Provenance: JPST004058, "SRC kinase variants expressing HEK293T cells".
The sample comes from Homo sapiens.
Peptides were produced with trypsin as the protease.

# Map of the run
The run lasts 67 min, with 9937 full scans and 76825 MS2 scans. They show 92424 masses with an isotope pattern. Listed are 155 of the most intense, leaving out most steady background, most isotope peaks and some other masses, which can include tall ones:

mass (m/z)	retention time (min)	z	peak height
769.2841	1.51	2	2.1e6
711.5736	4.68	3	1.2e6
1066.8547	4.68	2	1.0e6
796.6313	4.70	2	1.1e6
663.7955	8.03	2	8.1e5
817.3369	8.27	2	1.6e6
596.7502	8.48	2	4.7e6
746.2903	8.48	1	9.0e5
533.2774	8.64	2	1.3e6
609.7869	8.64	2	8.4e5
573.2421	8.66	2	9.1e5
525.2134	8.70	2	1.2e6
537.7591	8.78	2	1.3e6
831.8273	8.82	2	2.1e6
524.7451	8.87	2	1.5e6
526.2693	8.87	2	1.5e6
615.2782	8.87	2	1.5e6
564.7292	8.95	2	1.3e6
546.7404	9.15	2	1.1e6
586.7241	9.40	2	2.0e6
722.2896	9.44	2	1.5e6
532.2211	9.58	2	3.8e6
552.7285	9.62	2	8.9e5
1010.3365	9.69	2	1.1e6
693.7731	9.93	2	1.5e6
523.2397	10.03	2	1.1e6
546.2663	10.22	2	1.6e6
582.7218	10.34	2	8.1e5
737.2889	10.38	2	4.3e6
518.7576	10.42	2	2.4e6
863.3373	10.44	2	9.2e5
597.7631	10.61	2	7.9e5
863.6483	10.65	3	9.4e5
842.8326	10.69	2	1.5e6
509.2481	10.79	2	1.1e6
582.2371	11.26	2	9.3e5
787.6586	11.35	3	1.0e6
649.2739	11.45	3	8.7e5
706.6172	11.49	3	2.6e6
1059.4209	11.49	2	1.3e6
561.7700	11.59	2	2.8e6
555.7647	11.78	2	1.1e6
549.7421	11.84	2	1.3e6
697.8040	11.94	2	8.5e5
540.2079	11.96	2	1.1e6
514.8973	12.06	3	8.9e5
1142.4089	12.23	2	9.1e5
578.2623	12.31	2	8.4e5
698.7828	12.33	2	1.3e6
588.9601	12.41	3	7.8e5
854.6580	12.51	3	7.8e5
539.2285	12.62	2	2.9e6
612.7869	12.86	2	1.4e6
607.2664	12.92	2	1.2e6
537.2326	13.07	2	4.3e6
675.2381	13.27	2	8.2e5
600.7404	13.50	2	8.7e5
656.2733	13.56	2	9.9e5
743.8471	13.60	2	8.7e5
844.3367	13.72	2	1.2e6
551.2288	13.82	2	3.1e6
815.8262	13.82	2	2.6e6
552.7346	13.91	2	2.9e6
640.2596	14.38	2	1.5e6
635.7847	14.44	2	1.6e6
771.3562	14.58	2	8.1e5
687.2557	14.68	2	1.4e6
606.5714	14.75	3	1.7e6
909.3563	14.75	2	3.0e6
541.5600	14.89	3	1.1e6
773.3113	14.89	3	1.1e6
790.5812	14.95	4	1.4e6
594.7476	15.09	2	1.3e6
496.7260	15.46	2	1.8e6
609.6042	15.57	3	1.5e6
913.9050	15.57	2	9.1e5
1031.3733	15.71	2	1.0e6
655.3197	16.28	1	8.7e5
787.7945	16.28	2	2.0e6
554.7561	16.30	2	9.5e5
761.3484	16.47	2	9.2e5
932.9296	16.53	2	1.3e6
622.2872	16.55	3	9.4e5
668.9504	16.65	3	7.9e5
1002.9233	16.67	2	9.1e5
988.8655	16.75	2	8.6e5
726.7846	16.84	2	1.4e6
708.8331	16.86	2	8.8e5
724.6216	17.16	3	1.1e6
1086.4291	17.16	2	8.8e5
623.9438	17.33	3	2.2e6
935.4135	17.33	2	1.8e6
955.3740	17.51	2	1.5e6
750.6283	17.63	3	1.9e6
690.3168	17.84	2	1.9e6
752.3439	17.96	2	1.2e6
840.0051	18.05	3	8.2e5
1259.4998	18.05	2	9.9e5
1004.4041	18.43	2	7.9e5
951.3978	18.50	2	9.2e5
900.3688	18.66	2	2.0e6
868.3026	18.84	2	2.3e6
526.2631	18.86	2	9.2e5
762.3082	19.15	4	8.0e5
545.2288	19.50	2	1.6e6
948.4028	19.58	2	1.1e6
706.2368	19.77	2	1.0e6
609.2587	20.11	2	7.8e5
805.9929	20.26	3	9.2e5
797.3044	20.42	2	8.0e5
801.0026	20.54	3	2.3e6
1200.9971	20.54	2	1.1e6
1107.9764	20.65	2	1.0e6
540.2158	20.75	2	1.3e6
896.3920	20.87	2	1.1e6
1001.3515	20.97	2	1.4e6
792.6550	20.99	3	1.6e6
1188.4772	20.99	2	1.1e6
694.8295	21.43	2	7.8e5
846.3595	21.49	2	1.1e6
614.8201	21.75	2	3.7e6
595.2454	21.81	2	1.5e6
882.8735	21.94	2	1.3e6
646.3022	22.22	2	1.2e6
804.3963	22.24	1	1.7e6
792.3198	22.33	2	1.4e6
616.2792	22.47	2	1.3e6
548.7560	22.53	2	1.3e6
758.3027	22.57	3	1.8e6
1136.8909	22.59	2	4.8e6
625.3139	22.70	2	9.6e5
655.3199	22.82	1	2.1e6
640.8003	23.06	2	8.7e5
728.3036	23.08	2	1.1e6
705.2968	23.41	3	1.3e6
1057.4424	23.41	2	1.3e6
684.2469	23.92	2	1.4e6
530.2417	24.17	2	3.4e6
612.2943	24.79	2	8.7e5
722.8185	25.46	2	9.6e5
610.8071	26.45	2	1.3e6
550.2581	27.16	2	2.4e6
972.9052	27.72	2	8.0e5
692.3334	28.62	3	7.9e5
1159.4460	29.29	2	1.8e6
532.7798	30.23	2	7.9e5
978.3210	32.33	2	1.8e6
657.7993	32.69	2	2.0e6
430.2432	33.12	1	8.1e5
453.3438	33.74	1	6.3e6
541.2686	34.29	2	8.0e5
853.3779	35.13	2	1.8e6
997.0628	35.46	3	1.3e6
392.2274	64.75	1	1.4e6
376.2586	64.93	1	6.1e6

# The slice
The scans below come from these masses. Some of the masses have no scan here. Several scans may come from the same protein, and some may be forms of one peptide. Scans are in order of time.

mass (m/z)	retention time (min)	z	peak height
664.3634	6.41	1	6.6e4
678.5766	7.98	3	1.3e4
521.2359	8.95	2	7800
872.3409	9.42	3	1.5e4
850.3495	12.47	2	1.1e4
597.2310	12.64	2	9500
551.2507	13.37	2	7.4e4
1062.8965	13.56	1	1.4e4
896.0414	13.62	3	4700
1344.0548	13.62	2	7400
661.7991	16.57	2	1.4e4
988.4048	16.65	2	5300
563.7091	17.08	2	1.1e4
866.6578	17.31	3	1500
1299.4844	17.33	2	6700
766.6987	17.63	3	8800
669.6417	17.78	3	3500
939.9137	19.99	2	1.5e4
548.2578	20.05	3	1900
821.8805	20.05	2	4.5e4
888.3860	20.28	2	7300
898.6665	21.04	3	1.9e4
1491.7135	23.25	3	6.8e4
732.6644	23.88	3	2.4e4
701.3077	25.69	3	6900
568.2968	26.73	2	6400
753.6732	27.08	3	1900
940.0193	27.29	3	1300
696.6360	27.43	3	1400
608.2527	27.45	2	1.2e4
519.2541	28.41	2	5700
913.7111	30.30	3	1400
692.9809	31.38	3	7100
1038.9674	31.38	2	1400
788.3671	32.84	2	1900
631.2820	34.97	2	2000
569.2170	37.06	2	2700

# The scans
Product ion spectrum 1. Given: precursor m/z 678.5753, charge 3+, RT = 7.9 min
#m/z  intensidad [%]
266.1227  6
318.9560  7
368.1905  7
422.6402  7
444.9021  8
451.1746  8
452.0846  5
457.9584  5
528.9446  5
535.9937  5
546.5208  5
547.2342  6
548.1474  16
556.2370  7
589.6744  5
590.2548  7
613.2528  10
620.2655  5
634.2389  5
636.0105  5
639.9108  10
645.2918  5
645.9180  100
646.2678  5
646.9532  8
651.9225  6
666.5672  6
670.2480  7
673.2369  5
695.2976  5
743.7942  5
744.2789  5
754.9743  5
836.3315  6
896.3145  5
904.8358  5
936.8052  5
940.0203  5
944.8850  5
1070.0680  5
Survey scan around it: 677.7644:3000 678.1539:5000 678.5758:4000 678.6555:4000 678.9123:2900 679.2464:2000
Best candidate: HQS[Phospho]DPSEDEDERS[Phospho]SQK
Estimated confidence: very low
Other candidates: HQS[Phospho]DPSEDEDERSS[Phospho]QK [very low]; HQS[Phospho]DPS[Phospho]EDEDERSSQK [very low]
Too few site-determining ions to place the modification firmly.
Explained peaks (top candidate): 743.79 y12(2+), 266.12 b2, 548.15 b4, 646.27 y11-98(2+), 547.23 b5-98, 645.92 p-98(3+)

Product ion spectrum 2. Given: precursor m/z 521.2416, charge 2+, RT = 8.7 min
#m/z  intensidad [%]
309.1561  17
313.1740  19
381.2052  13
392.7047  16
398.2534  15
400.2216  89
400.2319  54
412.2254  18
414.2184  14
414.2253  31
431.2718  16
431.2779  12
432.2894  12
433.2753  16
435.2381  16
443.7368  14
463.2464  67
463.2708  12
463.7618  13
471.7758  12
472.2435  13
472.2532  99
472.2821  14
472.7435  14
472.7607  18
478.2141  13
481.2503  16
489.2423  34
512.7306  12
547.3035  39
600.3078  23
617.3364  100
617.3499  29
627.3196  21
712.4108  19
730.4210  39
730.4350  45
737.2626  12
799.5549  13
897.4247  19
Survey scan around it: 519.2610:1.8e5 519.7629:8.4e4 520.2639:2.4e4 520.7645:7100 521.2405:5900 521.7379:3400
Best candidate: GSS[Phospho]LADQRK
Estimated confidence: fairly high
Explained peaks: 431.27 y3, 617.34 y5, 730.42 y6, 897.42 y7, 600.31 y5-17, 712.41 y6-18, 400.22 y7-98(2+), 443.74 y8-98(2+), 472.25 p-98(2+), 512.73 p-17(2+)

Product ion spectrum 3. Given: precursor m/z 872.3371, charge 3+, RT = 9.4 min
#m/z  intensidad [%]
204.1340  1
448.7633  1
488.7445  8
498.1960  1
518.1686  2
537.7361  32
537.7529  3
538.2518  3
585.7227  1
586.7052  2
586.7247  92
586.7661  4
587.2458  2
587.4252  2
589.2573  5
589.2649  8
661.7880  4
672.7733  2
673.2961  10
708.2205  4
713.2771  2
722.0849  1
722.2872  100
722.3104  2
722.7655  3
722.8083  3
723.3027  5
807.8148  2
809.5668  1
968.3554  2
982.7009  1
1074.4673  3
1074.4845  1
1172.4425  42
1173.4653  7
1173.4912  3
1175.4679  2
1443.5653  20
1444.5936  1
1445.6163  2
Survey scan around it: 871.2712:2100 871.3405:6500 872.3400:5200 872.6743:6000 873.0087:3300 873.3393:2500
Best candidate: TVDC[Carbamidomethyl]NDNQPGAIC[Carbamidomethyl]YY[Phospho]SGNETEK
Estimated confidence: very low
Other candidates: TVDC[Carbamidomethyl]NDNQPGAIC[Carbamidomethyl]Y[Phospho]YSGNETEK [very low]; TVDC[Carbamidomethyl]NDNQPGAIC[Carbamidomethyl]YYS[Phospho]GNETEK [very low]
Too few site-determining ions to place the modification firmly.
Explained peaks (top candidate): 585.72 y9(2+), 1443.57 y11, 722.29 y11(2+), 1172.44 b11, 713.28 y11-18(2+)

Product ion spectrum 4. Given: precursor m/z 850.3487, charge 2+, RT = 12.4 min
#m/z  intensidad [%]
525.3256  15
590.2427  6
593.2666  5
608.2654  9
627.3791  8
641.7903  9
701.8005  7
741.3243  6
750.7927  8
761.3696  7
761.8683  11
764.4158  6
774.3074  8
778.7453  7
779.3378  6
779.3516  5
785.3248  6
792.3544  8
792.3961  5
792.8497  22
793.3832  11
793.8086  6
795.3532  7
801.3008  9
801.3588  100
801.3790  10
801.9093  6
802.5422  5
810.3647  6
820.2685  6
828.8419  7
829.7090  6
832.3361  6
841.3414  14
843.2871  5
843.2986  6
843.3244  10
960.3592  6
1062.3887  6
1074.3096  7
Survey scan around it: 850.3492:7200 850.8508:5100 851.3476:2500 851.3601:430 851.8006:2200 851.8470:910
Best candidate: LSGEHS[Phospho]ESST[Phospho]PRPR
Estimated confidence: very low
Other candidates: LSGEHSES[Phospho]ST[Phospho]PRPR [very low]; LSGEHSESS[Phospho]T[Phospho]PRPR [very low]; LSGEHS[Phospho]ES[Phospho]STPRPR [very low]
Too few site-determining ions to place the modification firmly.
Explained peaks (top candidate): 525.33 y4, 793.38 y6, 793.81 y13(2+), 608.27 y10-98(2+), 593.27 b6-98, 801.36 p-98(2+), 841.34 p-18(2+)

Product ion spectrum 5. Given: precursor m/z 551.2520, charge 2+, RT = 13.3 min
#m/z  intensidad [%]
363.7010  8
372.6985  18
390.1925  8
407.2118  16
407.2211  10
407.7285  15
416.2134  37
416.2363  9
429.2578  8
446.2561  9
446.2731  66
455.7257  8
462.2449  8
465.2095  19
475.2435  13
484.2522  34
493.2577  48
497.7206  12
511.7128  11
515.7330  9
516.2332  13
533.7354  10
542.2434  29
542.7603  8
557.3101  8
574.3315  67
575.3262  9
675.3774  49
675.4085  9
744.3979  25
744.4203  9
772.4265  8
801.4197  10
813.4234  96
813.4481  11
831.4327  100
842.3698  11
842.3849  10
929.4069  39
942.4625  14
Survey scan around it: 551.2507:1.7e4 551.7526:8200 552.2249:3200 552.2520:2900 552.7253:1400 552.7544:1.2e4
Best candidate: ATSS[Phospho]TQSLAR
Estimated confidence: high
Explained peaks: 446.27 y4, 574.33 y5, 675.38 y6, 842.37 y7, 929.41 y8, 465.21 y8(2+), 515.73 y9(2+), 557.31 y5-17, 744.40 y7-98, 372.70 y7-98(2+), 831.43 y8-98, 542.24 p-18(2+)

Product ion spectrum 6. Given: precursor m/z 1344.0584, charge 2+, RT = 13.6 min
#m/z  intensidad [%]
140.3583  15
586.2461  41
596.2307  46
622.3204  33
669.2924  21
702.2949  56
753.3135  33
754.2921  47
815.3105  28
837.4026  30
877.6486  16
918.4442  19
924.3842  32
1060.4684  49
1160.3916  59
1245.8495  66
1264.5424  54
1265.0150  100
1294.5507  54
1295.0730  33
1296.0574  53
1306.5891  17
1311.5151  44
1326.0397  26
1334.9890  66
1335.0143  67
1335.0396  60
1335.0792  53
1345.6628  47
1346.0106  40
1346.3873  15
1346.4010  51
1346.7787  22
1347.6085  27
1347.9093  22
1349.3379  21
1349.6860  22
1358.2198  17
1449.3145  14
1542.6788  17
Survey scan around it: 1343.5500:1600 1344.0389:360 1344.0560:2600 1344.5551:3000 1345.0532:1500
Best candidate: ASPSENNAGGGS[Phospho]PSSGSGGNPTNTSGTTR at M+1
Estimated confidence: very low
Other candidates: ASPSENNAGGGSPSS[Phospho]GSGGNPTNTSGTTR at M+1 [very low]; ASPSENNAGGGSPS[Phospho]SGSGGNPTNTSGTTR at M+1 [very low]; AS[Phospho]PSENNAGGGSPSSGSGGNPTNTSGTTR at M+1 [very low]
Too few site-determining ions to place the modification firmly.
Explained peaks (top candidate): 622.32 y6, 837.40 y8, 1306.59 y14, 1264.54 y27(2+), 586.25 b6, 753.31 b8-18, 754.29 b8-17, 924.38 b11-18, 1294.55 p-98(2+), 1335.04 p-17(2+)

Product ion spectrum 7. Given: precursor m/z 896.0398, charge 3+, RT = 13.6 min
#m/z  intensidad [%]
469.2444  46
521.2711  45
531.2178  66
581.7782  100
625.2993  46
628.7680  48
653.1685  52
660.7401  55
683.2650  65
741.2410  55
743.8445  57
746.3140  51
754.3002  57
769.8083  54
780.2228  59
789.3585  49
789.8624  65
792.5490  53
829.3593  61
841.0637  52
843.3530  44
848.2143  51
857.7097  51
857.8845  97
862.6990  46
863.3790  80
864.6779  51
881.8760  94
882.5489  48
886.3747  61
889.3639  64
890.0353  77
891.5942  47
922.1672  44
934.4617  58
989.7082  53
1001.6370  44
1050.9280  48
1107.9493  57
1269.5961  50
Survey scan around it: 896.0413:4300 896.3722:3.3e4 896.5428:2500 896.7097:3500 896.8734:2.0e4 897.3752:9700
Best candidate: ASPSENNAGGGS[Phospho]PSSGSGGNPTNTSGTTR
Estimated confidence: low
Other candidates: AS[Phospho]PSENNAGGGSPSSGSGGNPTNTSGTTR [very low]; ASPSENNAGGGSPSSGS[Phospho]GGNPTNTSGTTR [very low]; ASPSENNAGGGSPS[Phospho]SGSGGNPTNTSGTTR [very low]
Too few site-determining ions to place the modification firmly.
Explained peaks (top candidate): 521.27 y5, 934.46 y9, 581.78 y12(2+), 625.30 y13(2+), 789.36 y17(2+), 1050.93 y23(2+), 1107.95 y24(2+), 843.35 y27(3+), 683.27 b7-17, 754.30 b8-17, 863.38 p-98(3+), 890.04 p-18(3+), 789.86 y17(2+) M+1

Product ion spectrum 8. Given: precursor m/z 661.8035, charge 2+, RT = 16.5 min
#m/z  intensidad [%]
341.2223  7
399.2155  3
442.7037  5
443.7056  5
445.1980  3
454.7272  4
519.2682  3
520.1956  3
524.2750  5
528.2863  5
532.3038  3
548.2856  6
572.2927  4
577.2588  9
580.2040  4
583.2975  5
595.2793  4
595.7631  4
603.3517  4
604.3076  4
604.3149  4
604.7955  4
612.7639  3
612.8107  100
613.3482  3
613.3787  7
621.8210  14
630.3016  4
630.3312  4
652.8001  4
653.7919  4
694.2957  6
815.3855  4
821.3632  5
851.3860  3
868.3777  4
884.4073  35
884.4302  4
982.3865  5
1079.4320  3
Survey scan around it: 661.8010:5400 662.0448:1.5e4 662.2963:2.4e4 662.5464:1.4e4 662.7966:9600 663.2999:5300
Best candidate: RVGMADANS[Phospho]PPK
Estimated confidence: medium
Explained peaks: 341.22 y3, 630.30 b6, 815.39 b8, 982.39 b9, 1079.43 b10, 524.28 y5-98, 884.41 b9-98, 442.70 b9-98(2+), 612.81 p-98(2+), 652.80 p-18(2+)

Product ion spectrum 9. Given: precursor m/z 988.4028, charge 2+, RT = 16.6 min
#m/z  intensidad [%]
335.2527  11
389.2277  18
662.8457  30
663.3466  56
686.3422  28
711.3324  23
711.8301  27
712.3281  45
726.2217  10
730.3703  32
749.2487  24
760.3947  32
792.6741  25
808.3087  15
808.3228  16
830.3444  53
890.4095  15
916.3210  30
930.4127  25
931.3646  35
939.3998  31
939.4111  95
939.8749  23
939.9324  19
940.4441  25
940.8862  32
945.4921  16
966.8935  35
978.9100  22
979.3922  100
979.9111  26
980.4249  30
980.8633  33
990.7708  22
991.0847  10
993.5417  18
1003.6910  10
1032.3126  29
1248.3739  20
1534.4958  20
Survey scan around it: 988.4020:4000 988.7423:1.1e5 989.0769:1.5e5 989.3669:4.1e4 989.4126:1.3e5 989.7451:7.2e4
Best candidate: GGSDGT[Phospho]PRGS[Phospho]PSPASVSSGR
Estimated confidence: medium
Other candidates: GGSDGT[Phospho]PRGSPS[Phospho]PASVSSGR [very low]
Too few site-determining ions to place the modification firmly.
Explained peaks (top candidate): 663.35 y7, 760.39 y8, 711.33 y14(2+), 830.34 y16(2+), 931.36 y18(2+), 808.31 b8, 1032.31 b10, 939.41 p-98(2+), 979.39 p-18(2+), 711.83 y14(2+) M+1, 712.33 y14(2+) M+2

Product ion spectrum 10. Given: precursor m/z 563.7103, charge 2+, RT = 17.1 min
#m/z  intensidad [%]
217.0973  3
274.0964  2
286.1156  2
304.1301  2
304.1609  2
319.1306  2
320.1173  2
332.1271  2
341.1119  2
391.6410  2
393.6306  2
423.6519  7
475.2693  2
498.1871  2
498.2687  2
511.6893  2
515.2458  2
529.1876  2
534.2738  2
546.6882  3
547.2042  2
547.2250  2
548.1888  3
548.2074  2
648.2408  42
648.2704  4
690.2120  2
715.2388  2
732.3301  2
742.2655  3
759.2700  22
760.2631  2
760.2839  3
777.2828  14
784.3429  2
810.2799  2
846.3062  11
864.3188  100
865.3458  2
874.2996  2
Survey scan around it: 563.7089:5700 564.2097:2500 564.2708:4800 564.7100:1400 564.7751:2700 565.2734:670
Best candidate: DFSETY[Phospho]ER
Estimated confidence: high
Explained peaks: 304.16 y2, 648.24 y4, 777.28 y5, 864.32 y6, 529.19 y3-18, 759.27 y5-18, 760.26 y5-17, 846.31 y6-18, 423.65 y6-18(2+), 332.13 b3-18

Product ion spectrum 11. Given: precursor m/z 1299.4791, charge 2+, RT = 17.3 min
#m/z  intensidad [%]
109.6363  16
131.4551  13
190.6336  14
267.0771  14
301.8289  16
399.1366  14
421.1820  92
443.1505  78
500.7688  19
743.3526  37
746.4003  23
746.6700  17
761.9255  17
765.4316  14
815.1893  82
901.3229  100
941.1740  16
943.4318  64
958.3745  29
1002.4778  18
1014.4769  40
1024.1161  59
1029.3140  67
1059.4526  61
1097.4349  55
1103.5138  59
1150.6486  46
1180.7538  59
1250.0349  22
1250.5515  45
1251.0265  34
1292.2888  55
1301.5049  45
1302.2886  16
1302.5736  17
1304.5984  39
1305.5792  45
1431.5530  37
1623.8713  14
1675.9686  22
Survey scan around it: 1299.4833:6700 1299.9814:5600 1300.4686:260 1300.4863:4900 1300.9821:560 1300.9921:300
Best candidate: KVEEEQEADEEDVS[Phospho]EEEAES[Phospho]K
Estimated confidence: fairly high
Explained peaks: 443.15 y3, 901.32 y7, 743.35 b6, 943.43 b8, 1431.55 b12

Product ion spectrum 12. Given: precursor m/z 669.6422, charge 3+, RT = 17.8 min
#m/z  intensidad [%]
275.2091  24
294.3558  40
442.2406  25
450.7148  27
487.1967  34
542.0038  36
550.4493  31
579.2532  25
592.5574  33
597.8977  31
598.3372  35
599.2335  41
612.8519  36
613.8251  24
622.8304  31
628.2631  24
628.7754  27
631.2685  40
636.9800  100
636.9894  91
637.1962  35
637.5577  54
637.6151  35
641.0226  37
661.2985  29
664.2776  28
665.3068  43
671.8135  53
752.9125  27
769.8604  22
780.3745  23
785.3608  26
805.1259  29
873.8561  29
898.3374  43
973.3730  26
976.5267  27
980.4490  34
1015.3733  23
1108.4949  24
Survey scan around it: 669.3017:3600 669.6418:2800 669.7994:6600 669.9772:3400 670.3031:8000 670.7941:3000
Best candidate: RVS[Phospho]LEPHQGPGTPES[Phospho]KK
Estimated confidence: low
Other candidates: RVS[Phospho]LEPHQGPGT[Phospho]PESKK [low]
Too few site-determining ions to place the modification firmly.
Explained peaks (top candidate): 275.21 y2, 980.45 y9, 671.81 y12(2+), 665.31 b5, 622.83 y12-98(2+), 636.98 p-98(3+)

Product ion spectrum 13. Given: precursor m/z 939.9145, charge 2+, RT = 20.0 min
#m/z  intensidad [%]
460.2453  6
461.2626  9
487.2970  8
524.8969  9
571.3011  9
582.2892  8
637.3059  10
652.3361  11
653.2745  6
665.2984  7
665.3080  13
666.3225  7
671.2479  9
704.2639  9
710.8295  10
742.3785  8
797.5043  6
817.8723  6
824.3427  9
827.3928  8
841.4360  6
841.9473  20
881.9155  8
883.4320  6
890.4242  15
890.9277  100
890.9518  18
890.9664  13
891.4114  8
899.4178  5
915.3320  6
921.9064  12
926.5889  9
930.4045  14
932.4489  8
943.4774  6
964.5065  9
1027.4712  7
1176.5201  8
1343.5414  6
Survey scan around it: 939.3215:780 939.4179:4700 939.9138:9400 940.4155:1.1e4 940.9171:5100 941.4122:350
Best candidate: RVS[Phospho]LEPHQGPGT[Phospho]PESK
Estimated confidence: medium
Other candidates: RVS[Phospho]LEPHQGPGTPES[Phospho]K [very low]
Too few site-determining ions to place the modification firmly.
Explained peaks (top candidate): 460.25 y4, 1343.54 y12, 665.30 b5, 899.42 b7, 1027.47 b8, 817.87 b15-98(2+), 637.31 a5, 890.93 p-98(2+)

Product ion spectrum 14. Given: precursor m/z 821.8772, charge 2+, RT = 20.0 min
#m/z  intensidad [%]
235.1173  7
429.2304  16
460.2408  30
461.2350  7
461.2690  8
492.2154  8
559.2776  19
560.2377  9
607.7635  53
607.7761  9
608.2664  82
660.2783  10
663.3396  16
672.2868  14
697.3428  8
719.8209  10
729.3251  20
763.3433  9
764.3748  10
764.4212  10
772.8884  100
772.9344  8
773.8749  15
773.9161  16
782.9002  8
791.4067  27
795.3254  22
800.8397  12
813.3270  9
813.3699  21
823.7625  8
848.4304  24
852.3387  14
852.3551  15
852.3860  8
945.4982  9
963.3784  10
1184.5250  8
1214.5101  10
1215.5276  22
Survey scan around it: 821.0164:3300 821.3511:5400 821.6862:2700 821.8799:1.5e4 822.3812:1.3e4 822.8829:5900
Best candidate: VSLEPHQGPGT[Phospho]PESK
Estimated confidence: fairly high
Explained peaks: 460.24 y4, 795.33 y7, 852.36 y8, 1214.51 y11, 607.76 y11(2+), 672.29 y12(2+), 429.23 b4, 663.34 b6, 791.41 b7, 848.43 b8, 697.34 y7-98, 963.38 y9-17, 719.82 y13-18(2+), 763.34 y14-18(2+), 772.89 p-98(2+), 813.37 p-17(2+), 235.12 int(PH)

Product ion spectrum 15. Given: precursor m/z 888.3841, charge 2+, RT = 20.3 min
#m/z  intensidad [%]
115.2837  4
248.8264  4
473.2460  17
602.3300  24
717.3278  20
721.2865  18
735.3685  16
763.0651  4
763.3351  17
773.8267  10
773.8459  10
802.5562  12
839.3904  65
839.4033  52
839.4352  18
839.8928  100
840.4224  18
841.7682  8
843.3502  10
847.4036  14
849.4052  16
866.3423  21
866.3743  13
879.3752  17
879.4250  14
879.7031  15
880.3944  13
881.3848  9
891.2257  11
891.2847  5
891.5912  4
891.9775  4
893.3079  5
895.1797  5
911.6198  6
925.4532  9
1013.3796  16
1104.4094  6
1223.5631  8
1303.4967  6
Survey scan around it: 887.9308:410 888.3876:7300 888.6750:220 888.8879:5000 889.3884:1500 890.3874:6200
Best candidate: TQRSEEY[Phospho]EAEGQLR
Estimated confidence: medium
Other candidates: TQRS[Phospho]EEYEAEGQLR [very low]
Too few site-determining ions to place the modification firmly.
Explained peaks (top candidate): 602.33 y5, 773.83 y12(2+), 473.25 b4, 1303.50 b10, 839.39 p-98(2+), 879.38 p-18(2+), 839.89 p-98(2+) M+1

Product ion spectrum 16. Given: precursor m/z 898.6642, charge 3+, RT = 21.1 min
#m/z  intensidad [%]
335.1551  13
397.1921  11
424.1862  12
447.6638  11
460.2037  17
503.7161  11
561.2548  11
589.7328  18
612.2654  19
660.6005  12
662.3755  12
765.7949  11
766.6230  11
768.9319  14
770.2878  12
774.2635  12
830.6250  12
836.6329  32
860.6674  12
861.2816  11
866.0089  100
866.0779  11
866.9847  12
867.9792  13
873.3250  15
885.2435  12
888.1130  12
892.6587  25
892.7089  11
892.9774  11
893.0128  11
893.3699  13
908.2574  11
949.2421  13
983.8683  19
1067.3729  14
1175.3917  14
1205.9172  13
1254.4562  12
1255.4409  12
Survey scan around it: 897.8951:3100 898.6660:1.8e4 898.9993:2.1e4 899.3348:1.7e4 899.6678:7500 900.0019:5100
Best candidate: VSTGDTS[Phospho]PC[Carbamidomethyl]GTEEDSSPAS[Phospho]PMHER
Estimated confidence: low
Other candidates: VSTGDTS[Phospho]PC[Carbamidomethyl]GTEEDSS[Phospho]PASPMHER [very low]; VSTGDTS[Phospho]PC[Carbamidomethyl]GTEEDS[Phospho]SPASPMHER [very low]
Too few site-determining ions to place the modification firmly.
Explained peaks (top candidate): 335.16 y5(2+), 589.73 y10(2+), 983.87 y17(2+), 1067.37 y18(2+), 1175.39 y20(2+), 1254.46 y22(2+), 836.63 y22(3+), 460.20 b5, 561.25 b6, 424.19 y3-17, 866.01 p-98(3+), 892.66 p-18(3+), 892.98 p-17(3+)

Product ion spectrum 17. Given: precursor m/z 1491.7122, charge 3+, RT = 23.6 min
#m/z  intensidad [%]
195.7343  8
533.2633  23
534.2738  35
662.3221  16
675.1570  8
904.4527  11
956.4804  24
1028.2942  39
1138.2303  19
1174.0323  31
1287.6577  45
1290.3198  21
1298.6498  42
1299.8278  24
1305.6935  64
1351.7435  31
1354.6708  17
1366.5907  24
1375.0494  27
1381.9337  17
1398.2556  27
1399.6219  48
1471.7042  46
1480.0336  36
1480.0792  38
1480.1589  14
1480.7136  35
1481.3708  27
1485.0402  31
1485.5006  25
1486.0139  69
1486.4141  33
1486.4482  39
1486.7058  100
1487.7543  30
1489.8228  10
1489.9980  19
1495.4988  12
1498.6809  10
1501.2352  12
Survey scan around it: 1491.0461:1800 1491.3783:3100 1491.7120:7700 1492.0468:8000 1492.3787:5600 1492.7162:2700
Best candidate: no peptide assigned

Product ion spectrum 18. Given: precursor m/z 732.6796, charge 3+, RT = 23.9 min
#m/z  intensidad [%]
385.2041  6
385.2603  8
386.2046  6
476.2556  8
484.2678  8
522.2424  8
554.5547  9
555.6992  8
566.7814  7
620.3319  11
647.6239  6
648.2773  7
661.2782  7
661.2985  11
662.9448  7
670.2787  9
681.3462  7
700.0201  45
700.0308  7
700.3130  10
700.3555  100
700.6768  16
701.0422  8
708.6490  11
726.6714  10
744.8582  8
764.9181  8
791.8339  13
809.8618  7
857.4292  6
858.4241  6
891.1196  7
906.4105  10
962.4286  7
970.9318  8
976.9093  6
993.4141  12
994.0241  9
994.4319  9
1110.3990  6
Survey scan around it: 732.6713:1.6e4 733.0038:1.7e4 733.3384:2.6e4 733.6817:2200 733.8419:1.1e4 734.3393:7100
Best candidate: AALEPKES[Phospho]RS[Phospho]PQQSAALPR
Estimated confidence: medium
Other candidates: AALEPKESRS[Phospho]PQQS[Phospho]AALPR [very low]
Too few site-determining ions to place the modification firmly.
Explained peaks (top candidate): 385.26 y3, 484.27 y9(2+), 970.93 y16(2+), 647.62 y16(3+), 385.20 b4, 906.41 b8, 791.83 b13(2+), 744.86 y13-98(2+), 857.43 y15-98(2+), 962.43 y16-17(2+), 700.02 p-98(3+), 726.67 p-18(3+), 700.36 p-98(3+) M+1

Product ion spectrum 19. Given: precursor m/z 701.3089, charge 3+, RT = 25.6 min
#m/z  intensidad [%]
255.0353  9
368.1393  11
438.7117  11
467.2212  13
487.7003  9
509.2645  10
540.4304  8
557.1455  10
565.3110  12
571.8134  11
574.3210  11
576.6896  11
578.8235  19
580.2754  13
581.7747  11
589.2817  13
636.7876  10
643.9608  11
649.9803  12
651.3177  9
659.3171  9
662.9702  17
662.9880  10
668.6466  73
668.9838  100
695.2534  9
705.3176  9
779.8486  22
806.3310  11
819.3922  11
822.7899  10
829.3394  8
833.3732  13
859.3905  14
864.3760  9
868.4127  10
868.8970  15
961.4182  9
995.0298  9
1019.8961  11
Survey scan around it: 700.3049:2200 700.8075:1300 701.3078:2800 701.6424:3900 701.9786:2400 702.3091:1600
Best candidate: SS[Phospho]LPLDHGSPAQENPESEK
Estimated confidence: low
Other candidates: S[Phospho]SLPLDHGSPAQENPESEK [very low]; SSLPLDHGS[Phospho]PAQENPESEK [very low]
Too few site-determining ions to place the modification firmly.
Explained peaks (top candidate): 589.28 y5, 636.79 y12(2+), 705.32 y13(2+), 255.04 b2, 487.70 b9(2+), 859.39 y16-17(2+), 438.71 b9-98(2+), 668.65 p-98(3+), 668.98 p-98(3+) M+1

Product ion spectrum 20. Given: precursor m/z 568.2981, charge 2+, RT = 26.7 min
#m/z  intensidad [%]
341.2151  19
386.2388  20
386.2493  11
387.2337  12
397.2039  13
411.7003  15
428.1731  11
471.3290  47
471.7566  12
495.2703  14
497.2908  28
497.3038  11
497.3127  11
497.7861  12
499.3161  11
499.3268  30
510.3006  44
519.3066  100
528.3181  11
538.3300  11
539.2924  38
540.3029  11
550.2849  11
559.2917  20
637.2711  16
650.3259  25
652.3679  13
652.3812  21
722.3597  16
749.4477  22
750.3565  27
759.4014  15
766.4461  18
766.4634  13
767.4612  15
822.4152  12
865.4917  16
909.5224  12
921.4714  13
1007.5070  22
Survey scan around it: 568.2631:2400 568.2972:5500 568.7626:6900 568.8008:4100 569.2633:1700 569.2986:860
Best candidate: KGSLLPTS[Phospho]PR
Estimated confidence: fairly high
Other candidates: KGSLLPT[Phospho]SPR [very low]
Too few site-determining ions to place the modification firmly.
Explained peaks (top candidate): 637.27 y5, 750.36 y6, 1007.51 y9, 386.24 b4, 499.33 b5, 539.29 y5-98, 652.38 y6-98, 909.52 y9-98, 766.45 b8-98, 471.33 a5, 519.31 p-98(2+), 559.29 p-18(2+)

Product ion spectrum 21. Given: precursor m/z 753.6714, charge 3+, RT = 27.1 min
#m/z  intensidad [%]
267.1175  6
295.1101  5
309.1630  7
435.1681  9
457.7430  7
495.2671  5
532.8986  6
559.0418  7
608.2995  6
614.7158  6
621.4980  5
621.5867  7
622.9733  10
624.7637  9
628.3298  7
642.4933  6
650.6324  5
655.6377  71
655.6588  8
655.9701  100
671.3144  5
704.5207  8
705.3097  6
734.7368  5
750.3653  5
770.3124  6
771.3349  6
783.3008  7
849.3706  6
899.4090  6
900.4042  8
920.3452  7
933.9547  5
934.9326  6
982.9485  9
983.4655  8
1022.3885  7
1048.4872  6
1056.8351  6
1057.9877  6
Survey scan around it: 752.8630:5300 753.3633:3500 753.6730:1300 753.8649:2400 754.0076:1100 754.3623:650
Best candidate: YMPAVTST[Phospho]PTVNQHETSTSK
Estimated confidence: very low
Other candidates: YMPAVTSTPTVNQHETS[Phospho]TSK [very low]; YMPAVTSTPTVNQHETSTS[Phospho]K [very low]; YMPAVTSTPTVNQHET[Phospho]STSK [very low]
Too few site-determining ions to place the modification firmly.
Explained peaks (top candidate): 849.37 y15(2+), 982.95 y18(2+), 655.64 y18(3+), 1048.49 y19(2+), 295.11 b2, 899.41 y8-18, 900.40 y8-17, 933.95 y18-98(2+), 267.12 a2, 655.97 y18(3+) M+1

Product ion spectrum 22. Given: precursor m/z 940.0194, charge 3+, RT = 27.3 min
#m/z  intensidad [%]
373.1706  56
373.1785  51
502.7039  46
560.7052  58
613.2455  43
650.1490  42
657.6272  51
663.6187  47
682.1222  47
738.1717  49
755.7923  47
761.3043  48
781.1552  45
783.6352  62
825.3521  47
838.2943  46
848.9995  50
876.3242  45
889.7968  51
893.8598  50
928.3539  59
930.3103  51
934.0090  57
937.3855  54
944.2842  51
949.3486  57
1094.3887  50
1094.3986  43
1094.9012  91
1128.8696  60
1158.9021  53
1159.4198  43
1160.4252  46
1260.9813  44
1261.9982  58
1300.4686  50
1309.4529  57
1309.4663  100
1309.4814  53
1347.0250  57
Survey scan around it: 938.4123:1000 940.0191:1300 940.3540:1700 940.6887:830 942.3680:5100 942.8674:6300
Best candidate: SIGDEEEY[Phospho]DTDEIDSSSMSDDDRK
Estimated confidence: very low
Other candidates: SIGDEEEYDTDEIDSSSMS[Phospho]DDDRK [very low]; SIGDEEEYDTDEIDSSS[Phospho]MSDDDRK [very low]; SIGDEEEYDTDEIDS[Phospho]SSMSDDDRK [very low]
Too few site-determining ions to place the modification firmly.
Explained peaks (top candidate): 1094.40 y18(2+), 1158.90 y19(2+), 1309.47 y22(2+), 373.17 b4, 1300.47 y22-18(2+), 613.25 b6-18, 934.01 p-18(3+), 1094.90 y18(2+) M+1

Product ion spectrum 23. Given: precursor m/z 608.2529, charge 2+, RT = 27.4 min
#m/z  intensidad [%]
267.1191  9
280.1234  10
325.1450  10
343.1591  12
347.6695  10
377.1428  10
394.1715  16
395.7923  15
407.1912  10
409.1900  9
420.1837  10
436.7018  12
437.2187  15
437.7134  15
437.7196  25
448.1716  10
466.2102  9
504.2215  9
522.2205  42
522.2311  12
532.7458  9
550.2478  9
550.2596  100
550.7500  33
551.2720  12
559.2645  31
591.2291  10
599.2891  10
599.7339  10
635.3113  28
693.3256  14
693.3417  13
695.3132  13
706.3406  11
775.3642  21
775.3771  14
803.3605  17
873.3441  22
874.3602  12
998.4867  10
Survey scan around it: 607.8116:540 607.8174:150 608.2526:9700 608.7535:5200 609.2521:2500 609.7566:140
Best candidate: ENVS[Phospho]ALDMEK
Estimated confidence: high
Explained peaks: 407.19 y3, 522.22 y4, 635.31 y5, 706.34 y6, 873.34 y7, 343.16 b3, 504.22 y4-18, 775.36 y7-98, 437.72 y8-98(2+), 325.15 b3-18, 559.26 p-98(2+), 599.73 p-17(2+)

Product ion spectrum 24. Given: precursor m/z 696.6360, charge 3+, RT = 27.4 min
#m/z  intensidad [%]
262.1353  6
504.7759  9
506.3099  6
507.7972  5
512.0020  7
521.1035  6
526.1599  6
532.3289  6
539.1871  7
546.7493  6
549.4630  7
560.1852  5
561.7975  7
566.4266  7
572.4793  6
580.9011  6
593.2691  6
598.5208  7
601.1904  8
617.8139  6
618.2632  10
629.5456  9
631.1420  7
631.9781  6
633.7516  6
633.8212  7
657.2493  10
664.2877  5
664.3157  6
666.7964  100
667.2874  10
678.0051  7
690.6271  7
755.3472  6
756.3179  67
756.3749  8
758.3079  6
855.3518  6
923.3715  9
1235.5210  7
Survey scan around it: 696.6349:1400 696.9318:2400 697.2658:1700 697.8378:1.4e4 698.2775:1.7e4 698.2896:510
Best candidate: HC[Carbamidomethyl]FDPVPPAGNSS[Phospho]PTEAPK
Estimated confidence: low
Other candidates: HC[Carbamidomethyl]FDPVPPAGNS[Phospho]SPTEAPK [very low]; HC[Carbamidomethyl]FDPVPPAGNSSPT[Phospho]EAPK [very low]
Too few site-determining ions to place the modification firmly.
Explained peaks (top candidate): 1235.52 y12, 618.26 y12(2+), 666.80 y13(2+), 560.19 b4, 657.25 b5, 756.32 b6, 617.81 y13-98(2+), 690.63 p-18(3+)

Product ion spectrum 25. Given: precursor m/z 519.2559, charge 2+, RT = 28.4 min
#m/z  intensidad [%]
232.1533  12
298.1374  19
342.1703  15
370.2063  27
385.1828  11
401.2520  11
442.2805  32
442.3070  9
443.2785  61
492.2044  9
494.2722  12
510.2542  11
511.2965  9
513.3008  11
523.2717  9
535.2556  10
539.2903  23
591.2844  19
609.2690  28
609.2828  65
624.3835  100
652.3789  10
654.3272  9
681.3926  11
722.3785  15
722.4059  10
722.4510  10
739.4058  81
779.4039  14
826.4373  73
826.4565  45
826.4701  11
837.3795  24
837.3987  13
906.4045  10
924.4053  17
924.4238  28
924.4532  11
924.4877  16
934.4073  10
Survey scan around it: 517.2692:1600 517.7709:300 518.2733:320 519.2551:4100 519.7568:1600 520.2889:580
Best candidate: LSDIS[Phospho]PIGR
Estimated confidence: high
Explained peaks: 442.28 y4, 609.27 y5, 837.38 y7, 924.42 y8, 511.30 y5-98, 624.38 y6-98, 739.41 y7-98, 370.21 y7-98(2+), 826.44 y8-98, 906.40 y8-18, 298.14 b3-18, 510.25 p-18(2+)

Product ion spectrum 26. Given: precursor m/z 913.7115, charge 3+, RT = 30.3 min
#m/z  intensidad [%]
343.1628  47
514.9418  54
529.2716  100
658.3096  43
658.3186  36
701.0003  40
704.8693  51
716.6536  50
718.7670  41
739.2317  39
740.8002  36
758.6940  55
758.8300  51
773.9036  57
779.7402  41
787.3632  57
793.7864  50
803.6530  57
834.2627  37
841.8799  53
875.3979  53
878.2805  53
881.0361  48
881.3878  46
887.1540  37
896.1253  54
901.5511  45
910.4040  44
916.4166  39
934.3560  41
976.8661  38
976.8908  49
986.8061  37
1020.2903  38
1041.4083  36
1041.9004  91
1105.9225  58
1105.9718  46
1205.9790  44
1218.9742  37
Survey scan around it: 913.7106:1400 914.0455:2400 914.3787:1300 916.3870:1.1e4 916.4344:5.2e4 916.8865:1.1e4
Best candidate: LESTARPS[Phospho]ES[Phospho]SEEFLEEEPEQR
Estimated confidence: very low
Other candidates: LESTARPS[Phospho]ESS[Phospho]EEFLEEEPEQR [very low]; LESTARPSES[Phospho]S[Phospho]EEFLEEEPEQR [very low]; LES[Phospho]TARPS[Phospho]ESSEEFLEEEPEQR [very low]
Too few site-determining ions to place the modification firmly.
Explained peaks (top candidate): 529.27 y4, 658.32 y5, 787.36 y6, 916.42 y7, 976.89 b16(2+), 1041.41 b17(2+), 1105.92 b18(2+), 1218.97 b20(2+), 1105.97 y18-98(2+), 881.04 p-98(3+)

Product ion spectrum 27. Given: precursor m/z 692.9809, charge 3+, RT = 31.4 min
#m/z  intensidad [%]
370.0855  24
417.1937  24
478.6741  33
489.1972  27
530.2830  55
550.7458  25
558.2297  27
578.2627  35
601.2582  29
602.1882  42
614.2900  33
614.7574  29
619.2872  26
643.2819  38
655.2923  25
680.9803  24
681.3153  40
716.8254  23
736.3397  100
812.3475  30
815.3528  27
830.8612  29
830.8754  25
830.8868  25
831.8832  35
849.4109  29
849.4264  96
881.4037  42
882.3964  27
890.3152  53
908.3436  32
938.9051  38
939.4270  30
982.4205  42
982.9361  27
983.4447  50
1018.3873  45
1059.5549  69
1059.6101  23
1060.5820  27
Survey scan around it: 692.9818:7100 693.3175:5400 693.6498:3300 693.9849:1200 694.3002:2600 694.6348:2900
Best candidate: LSDTTEY[Phospho]QPILSSYSHR
Estimated confidence: high
Explained peaks: 736.34 y6, 849.43 y7, 1059.55 y9, 530.28 y9(2+), 830.88 y13(2+), 881.40 y14(2+), 938.91 y15(2+), 982.42 y16(2+), 417.19 b4, 890.32 b7, 1018.39 b8, 602.19 int(TEY[Phospho]Q)

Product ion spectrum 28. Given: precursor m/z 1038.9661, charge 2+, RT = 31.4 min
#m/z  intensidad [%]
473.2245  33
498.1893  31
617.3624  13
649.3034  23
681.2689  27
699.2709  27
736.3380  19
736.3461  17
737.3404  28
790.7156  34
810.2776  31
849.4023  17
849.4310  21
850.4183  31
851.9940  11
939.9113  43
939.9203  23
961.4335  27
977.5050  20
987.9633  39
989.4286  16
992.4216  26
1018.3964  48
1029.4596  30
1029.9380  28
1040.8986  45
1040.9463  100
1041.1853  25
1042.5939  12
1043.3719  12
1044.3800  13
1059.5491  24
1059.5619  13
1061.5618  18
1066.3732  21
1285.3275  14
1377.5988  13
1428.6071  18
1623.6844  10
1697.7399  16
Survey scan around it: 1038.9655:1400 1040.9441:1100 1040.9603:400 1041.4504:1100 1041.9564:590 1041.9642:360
Same neutral mass as scan 27, at another charge and at about the same time. Recurring here: that scan's b8, y6, y7 and y9.
Best candidate: LSDTTEY[Phospho]QPILSSYSHR
Estimated confidence: medium
Other candidates: LS[Phospho]DTTEYQPILSSYSHR [very low]; LSDTT[Phospho]EYQPILSSYSHR [very low]
Too few site-determining ions to place the modification firmly.
Explained peaks (top candidate): 649.30 y5, 736.34 y6, 849.43 y7, 1059.56 y9, 1018.40 b8, 1428.61 b12

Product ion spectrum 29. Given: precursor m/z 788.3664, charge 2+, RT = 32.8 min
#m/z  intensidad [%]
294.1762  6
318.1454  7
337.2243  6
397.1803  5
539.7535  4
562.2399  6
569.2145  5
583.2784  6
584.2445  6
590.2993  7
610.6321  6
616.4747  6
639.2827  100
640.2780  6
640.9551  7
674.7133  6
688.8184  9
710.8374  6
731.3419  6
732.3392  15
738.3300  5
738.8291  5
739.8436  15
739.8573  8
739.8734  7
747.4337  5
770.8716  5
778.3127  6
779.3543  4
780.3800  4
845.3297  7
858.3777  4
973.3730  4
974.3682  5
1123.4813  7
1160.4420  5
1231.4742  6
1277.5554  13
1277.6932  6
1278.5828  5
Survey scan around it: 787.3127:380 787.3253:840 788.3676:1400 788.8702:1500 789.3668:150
Best candidate: AQVPGPLT[Phospho]PEMEAR
Estimated confidence: medium
Explained peaks: 732.34 y6, 1123.48 y9, 562.24 y9(2+), 1277.56 y11, 639.28 y11(2+), 688.82 y12(2+), 590.30 y11-98(2+), 779.35 p-18(2+)

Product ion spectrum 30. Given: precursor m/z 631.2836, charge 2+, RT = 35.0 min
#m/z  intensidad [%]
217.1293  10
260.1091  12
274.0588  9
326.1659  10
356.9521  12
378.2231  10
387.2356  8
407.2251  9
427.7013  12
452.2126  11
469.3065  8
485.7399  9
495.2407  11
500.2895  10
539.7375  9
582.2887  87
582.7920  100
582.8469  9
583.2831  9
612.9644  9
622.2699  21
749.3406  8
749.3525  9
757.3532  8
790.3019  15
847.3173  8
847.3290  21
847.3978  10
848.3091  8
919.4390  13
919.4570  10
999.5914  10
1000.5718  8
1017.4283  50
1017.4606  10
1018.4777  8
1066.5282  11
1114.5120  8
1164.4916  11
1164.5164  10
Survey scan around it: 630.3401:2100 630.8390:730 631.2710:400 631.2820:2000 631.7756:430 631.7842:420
Best candidate: PFGLGSES[Phospho]PYK
Estimated confidence: fairly high
Other candidates: PFGLGS[Phospho]ESPYK [very low]
Too few site-determining ions to place the modification firmly.
Explained peaks (top candidate): 407.23 y3, 790.30 y6, 847.33 y7, 1017.43 y9, 1164.49 y10, 749.34 y7-98, 919.46 y9-98, 1066.53 y10-98, 757.35 b8-98, 1017.46 b10-98, 217.13 a2, 582.29 p-98(2+), 622.27 p-18(2+), 582.79 p-98(2+) M+1

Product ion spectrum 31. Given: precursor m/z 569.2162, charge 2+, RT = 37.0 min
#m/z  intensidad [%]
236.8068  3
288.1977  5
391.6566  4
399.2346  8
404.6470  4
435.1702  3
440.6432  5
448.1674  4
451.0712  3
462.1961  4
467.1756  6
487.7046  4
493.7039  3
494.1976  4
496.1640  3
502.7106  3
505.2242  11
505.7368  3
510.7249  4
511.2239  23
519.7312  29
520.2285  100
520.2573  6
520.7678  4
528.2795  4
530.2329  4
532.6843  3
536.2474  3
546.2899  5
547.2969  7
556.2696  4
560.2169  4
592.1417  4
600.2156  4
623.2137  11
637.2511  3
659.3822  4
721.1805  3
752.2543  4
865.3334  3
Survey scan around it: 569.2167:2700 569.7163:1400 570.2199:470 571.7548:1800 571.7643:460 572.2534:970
Best candidate: RTS[Phospho]S[Phospho]EELR
Estimated confidence: low
Other candidates: RT[Phospho]SS[Phospho]EELR [very low]; RT[Phospho]S[Phospho]SEELR [very low]
Too few site-determining ions to place the modification firmly.
Explained peaks (top candidate): 288.20 y2, 546.29 y4, 440.64 y6(2+), 592.14 b4, 399.23 y3-18, 528.28 y4-18, 391.66 y6-98(2+), 623.21 b5-98, 752.25 b6-98, 865.33 b7-98, 520.23 p-98(2+), 560.22 p-18(2+)

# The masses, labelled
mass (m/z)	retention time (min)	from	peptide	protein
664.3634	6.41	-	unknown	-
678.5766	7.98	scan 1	HQS[Phospho]DPSEDEDERS[Phospho]SQK (only a guess)	SGK3, if the peptide is right
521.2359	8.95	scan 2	GSS[Phospho]LADQRK	TOM1
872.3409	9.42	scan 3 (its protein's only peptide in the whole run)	TVDC[Carbamidomethyl]NDNQPGAIC[Carbamidomethyl]YY[Phospho]SGNETEK (only a guess)	LY75, if the peptide is right (rests on one peptide)
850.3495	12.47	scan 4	LSGEHS[Phospho]ESST[Phospho]PRPR (only a guess)	POGZ, if the peptide is right
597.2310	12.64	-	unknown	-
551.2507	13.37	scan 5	ATSS[Phospho]TQSLAR	NUMA1
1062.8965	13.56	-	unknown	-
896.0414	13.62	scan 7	ASPSENNAGGGS[Phospho]PSSGSGGNPTNTSGTTR (uncertain)	SNRK, if the peptide is right
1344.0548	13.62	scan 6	ASPSENNAGGGS[Phospho]PSSGSGGNPTNTSGTTR at M+1 (only a guess)	SNRK, if the peptide is right
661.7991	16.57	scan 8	RVGMADANS[Phospho]PPK (uncertain)	DNMT1, if the peptide is right
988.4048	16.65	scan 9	GGSDGT[Phospho]PRGS[Phospho]PSPASVSSGR (uncertain)	ARAF, if the peptide is right
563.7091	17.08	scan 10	DFSETY[Phospho]ER	HEXIM2 (or a close relative)
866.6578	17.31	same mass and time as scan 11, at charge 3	KVEEEQEADEEDVS[Phospho]EEEAES[Phospho]K	TMX1
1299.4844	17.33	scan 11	KVEEEQEADEEDVS[Phospho]EEEAES[Phospho]K	TMX1
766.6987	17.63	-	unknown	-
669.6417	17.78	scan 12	RVS[Phospho]LEPHQGPGTPES[Phospho]KK (site uncertain)	NUMA1
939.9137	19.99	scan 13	RVS[Phospho]LEPHQGPGT[Phospho]PESK (site uncertain)	NUMA1
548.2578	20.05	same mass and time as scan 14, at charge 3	VSLEPHQGPGT[Phospho]PESK	NUMA1
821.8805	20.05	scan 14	VSLEPHQGPGT[Phospho]PESK	NUMA1
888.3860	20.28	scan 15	TQRSEEY[Phospho]EAEGQLR (site uncertain)	NIN
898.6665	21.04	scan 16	VSTGDTS[Phospho]PC[Carbamidomethyl]GTEEDSSPAS[Phospho]PMHER (site uncertain)	KIAA0930
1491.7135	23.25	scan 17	unknown	-
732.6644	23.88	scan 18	AALEPKES[Phospho]RS[Phospho]PQQSAALPR (site uncertain)	NCAPH2
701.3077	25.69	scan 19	SS[Phospho]LPLDHGSPAQENPESEK (site uncertain)	DENND4C
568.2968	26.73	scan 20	KGSLLPTS[Phospho]PR (site uncertain)	BRD8 (or a close relative)
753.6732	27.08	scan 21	YMPAVTST[Phospho]PTVNQHETSTSK (only a guess)	PCM1, if the peptide is right
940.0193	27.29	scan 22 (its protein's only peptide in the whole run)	SIGDEEEY[Phospho]DTDEIDSSSMSDDDRK (only a guess)	TBC1D23, if the peptide is right (rests on one peptide)
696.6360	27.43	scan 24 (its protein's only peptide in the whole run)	HC[Carbamidomethyl]FDPVPPAGNSS[Phospho]PTEAPK (only a guess)	ZNF142, if the peptide is right (rests on one peptide)
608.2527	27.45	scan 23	ENVS[Phospho]ALDMEK	PNN
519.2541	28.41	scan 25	LSDIS[Phospho]PIGR	KIF1B
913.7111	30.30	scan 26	LESTARPS[Phospho]ES[Phospho]SEEFLEEEPEQR (only a guess)	FAM169A, if the peptide is right
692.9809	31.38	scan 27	LSDTTEY[Phospho]QPILSSYSHR	RPRD2
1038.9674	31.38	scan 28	LSDTTEY[Phospho]QPILSSYSHR (site uncertain)	RPRD2
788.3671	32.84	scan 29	AQVPGPLT[Phospho]PEMEAR (uncertain)	ANKZF1, if the peptide is right
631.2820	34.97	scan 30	PFGLGSES[Phospho]PYK (site uncertain)	RPRD2
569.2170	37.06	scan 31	RTS[Phospho]S[Phospho]EELR (site uncertain)	SLAIN2

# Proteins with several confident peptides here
- Scans 5, 12, 13 and 14: 4 peptides of Nuclear mitotic apparatus protein 1 (NUMA1, Q14980). These scans cover residues 1850-1859 and 1989-2005 of its 2115 residues.
- Scans 27, 28 and 30: 2 peptides of Regulation of nuclear pre-mRNA domain-containing protein 2 (RPRD2, Q5VT52). These scans cover residues 791-801 and 863-879 of its 1461 residues.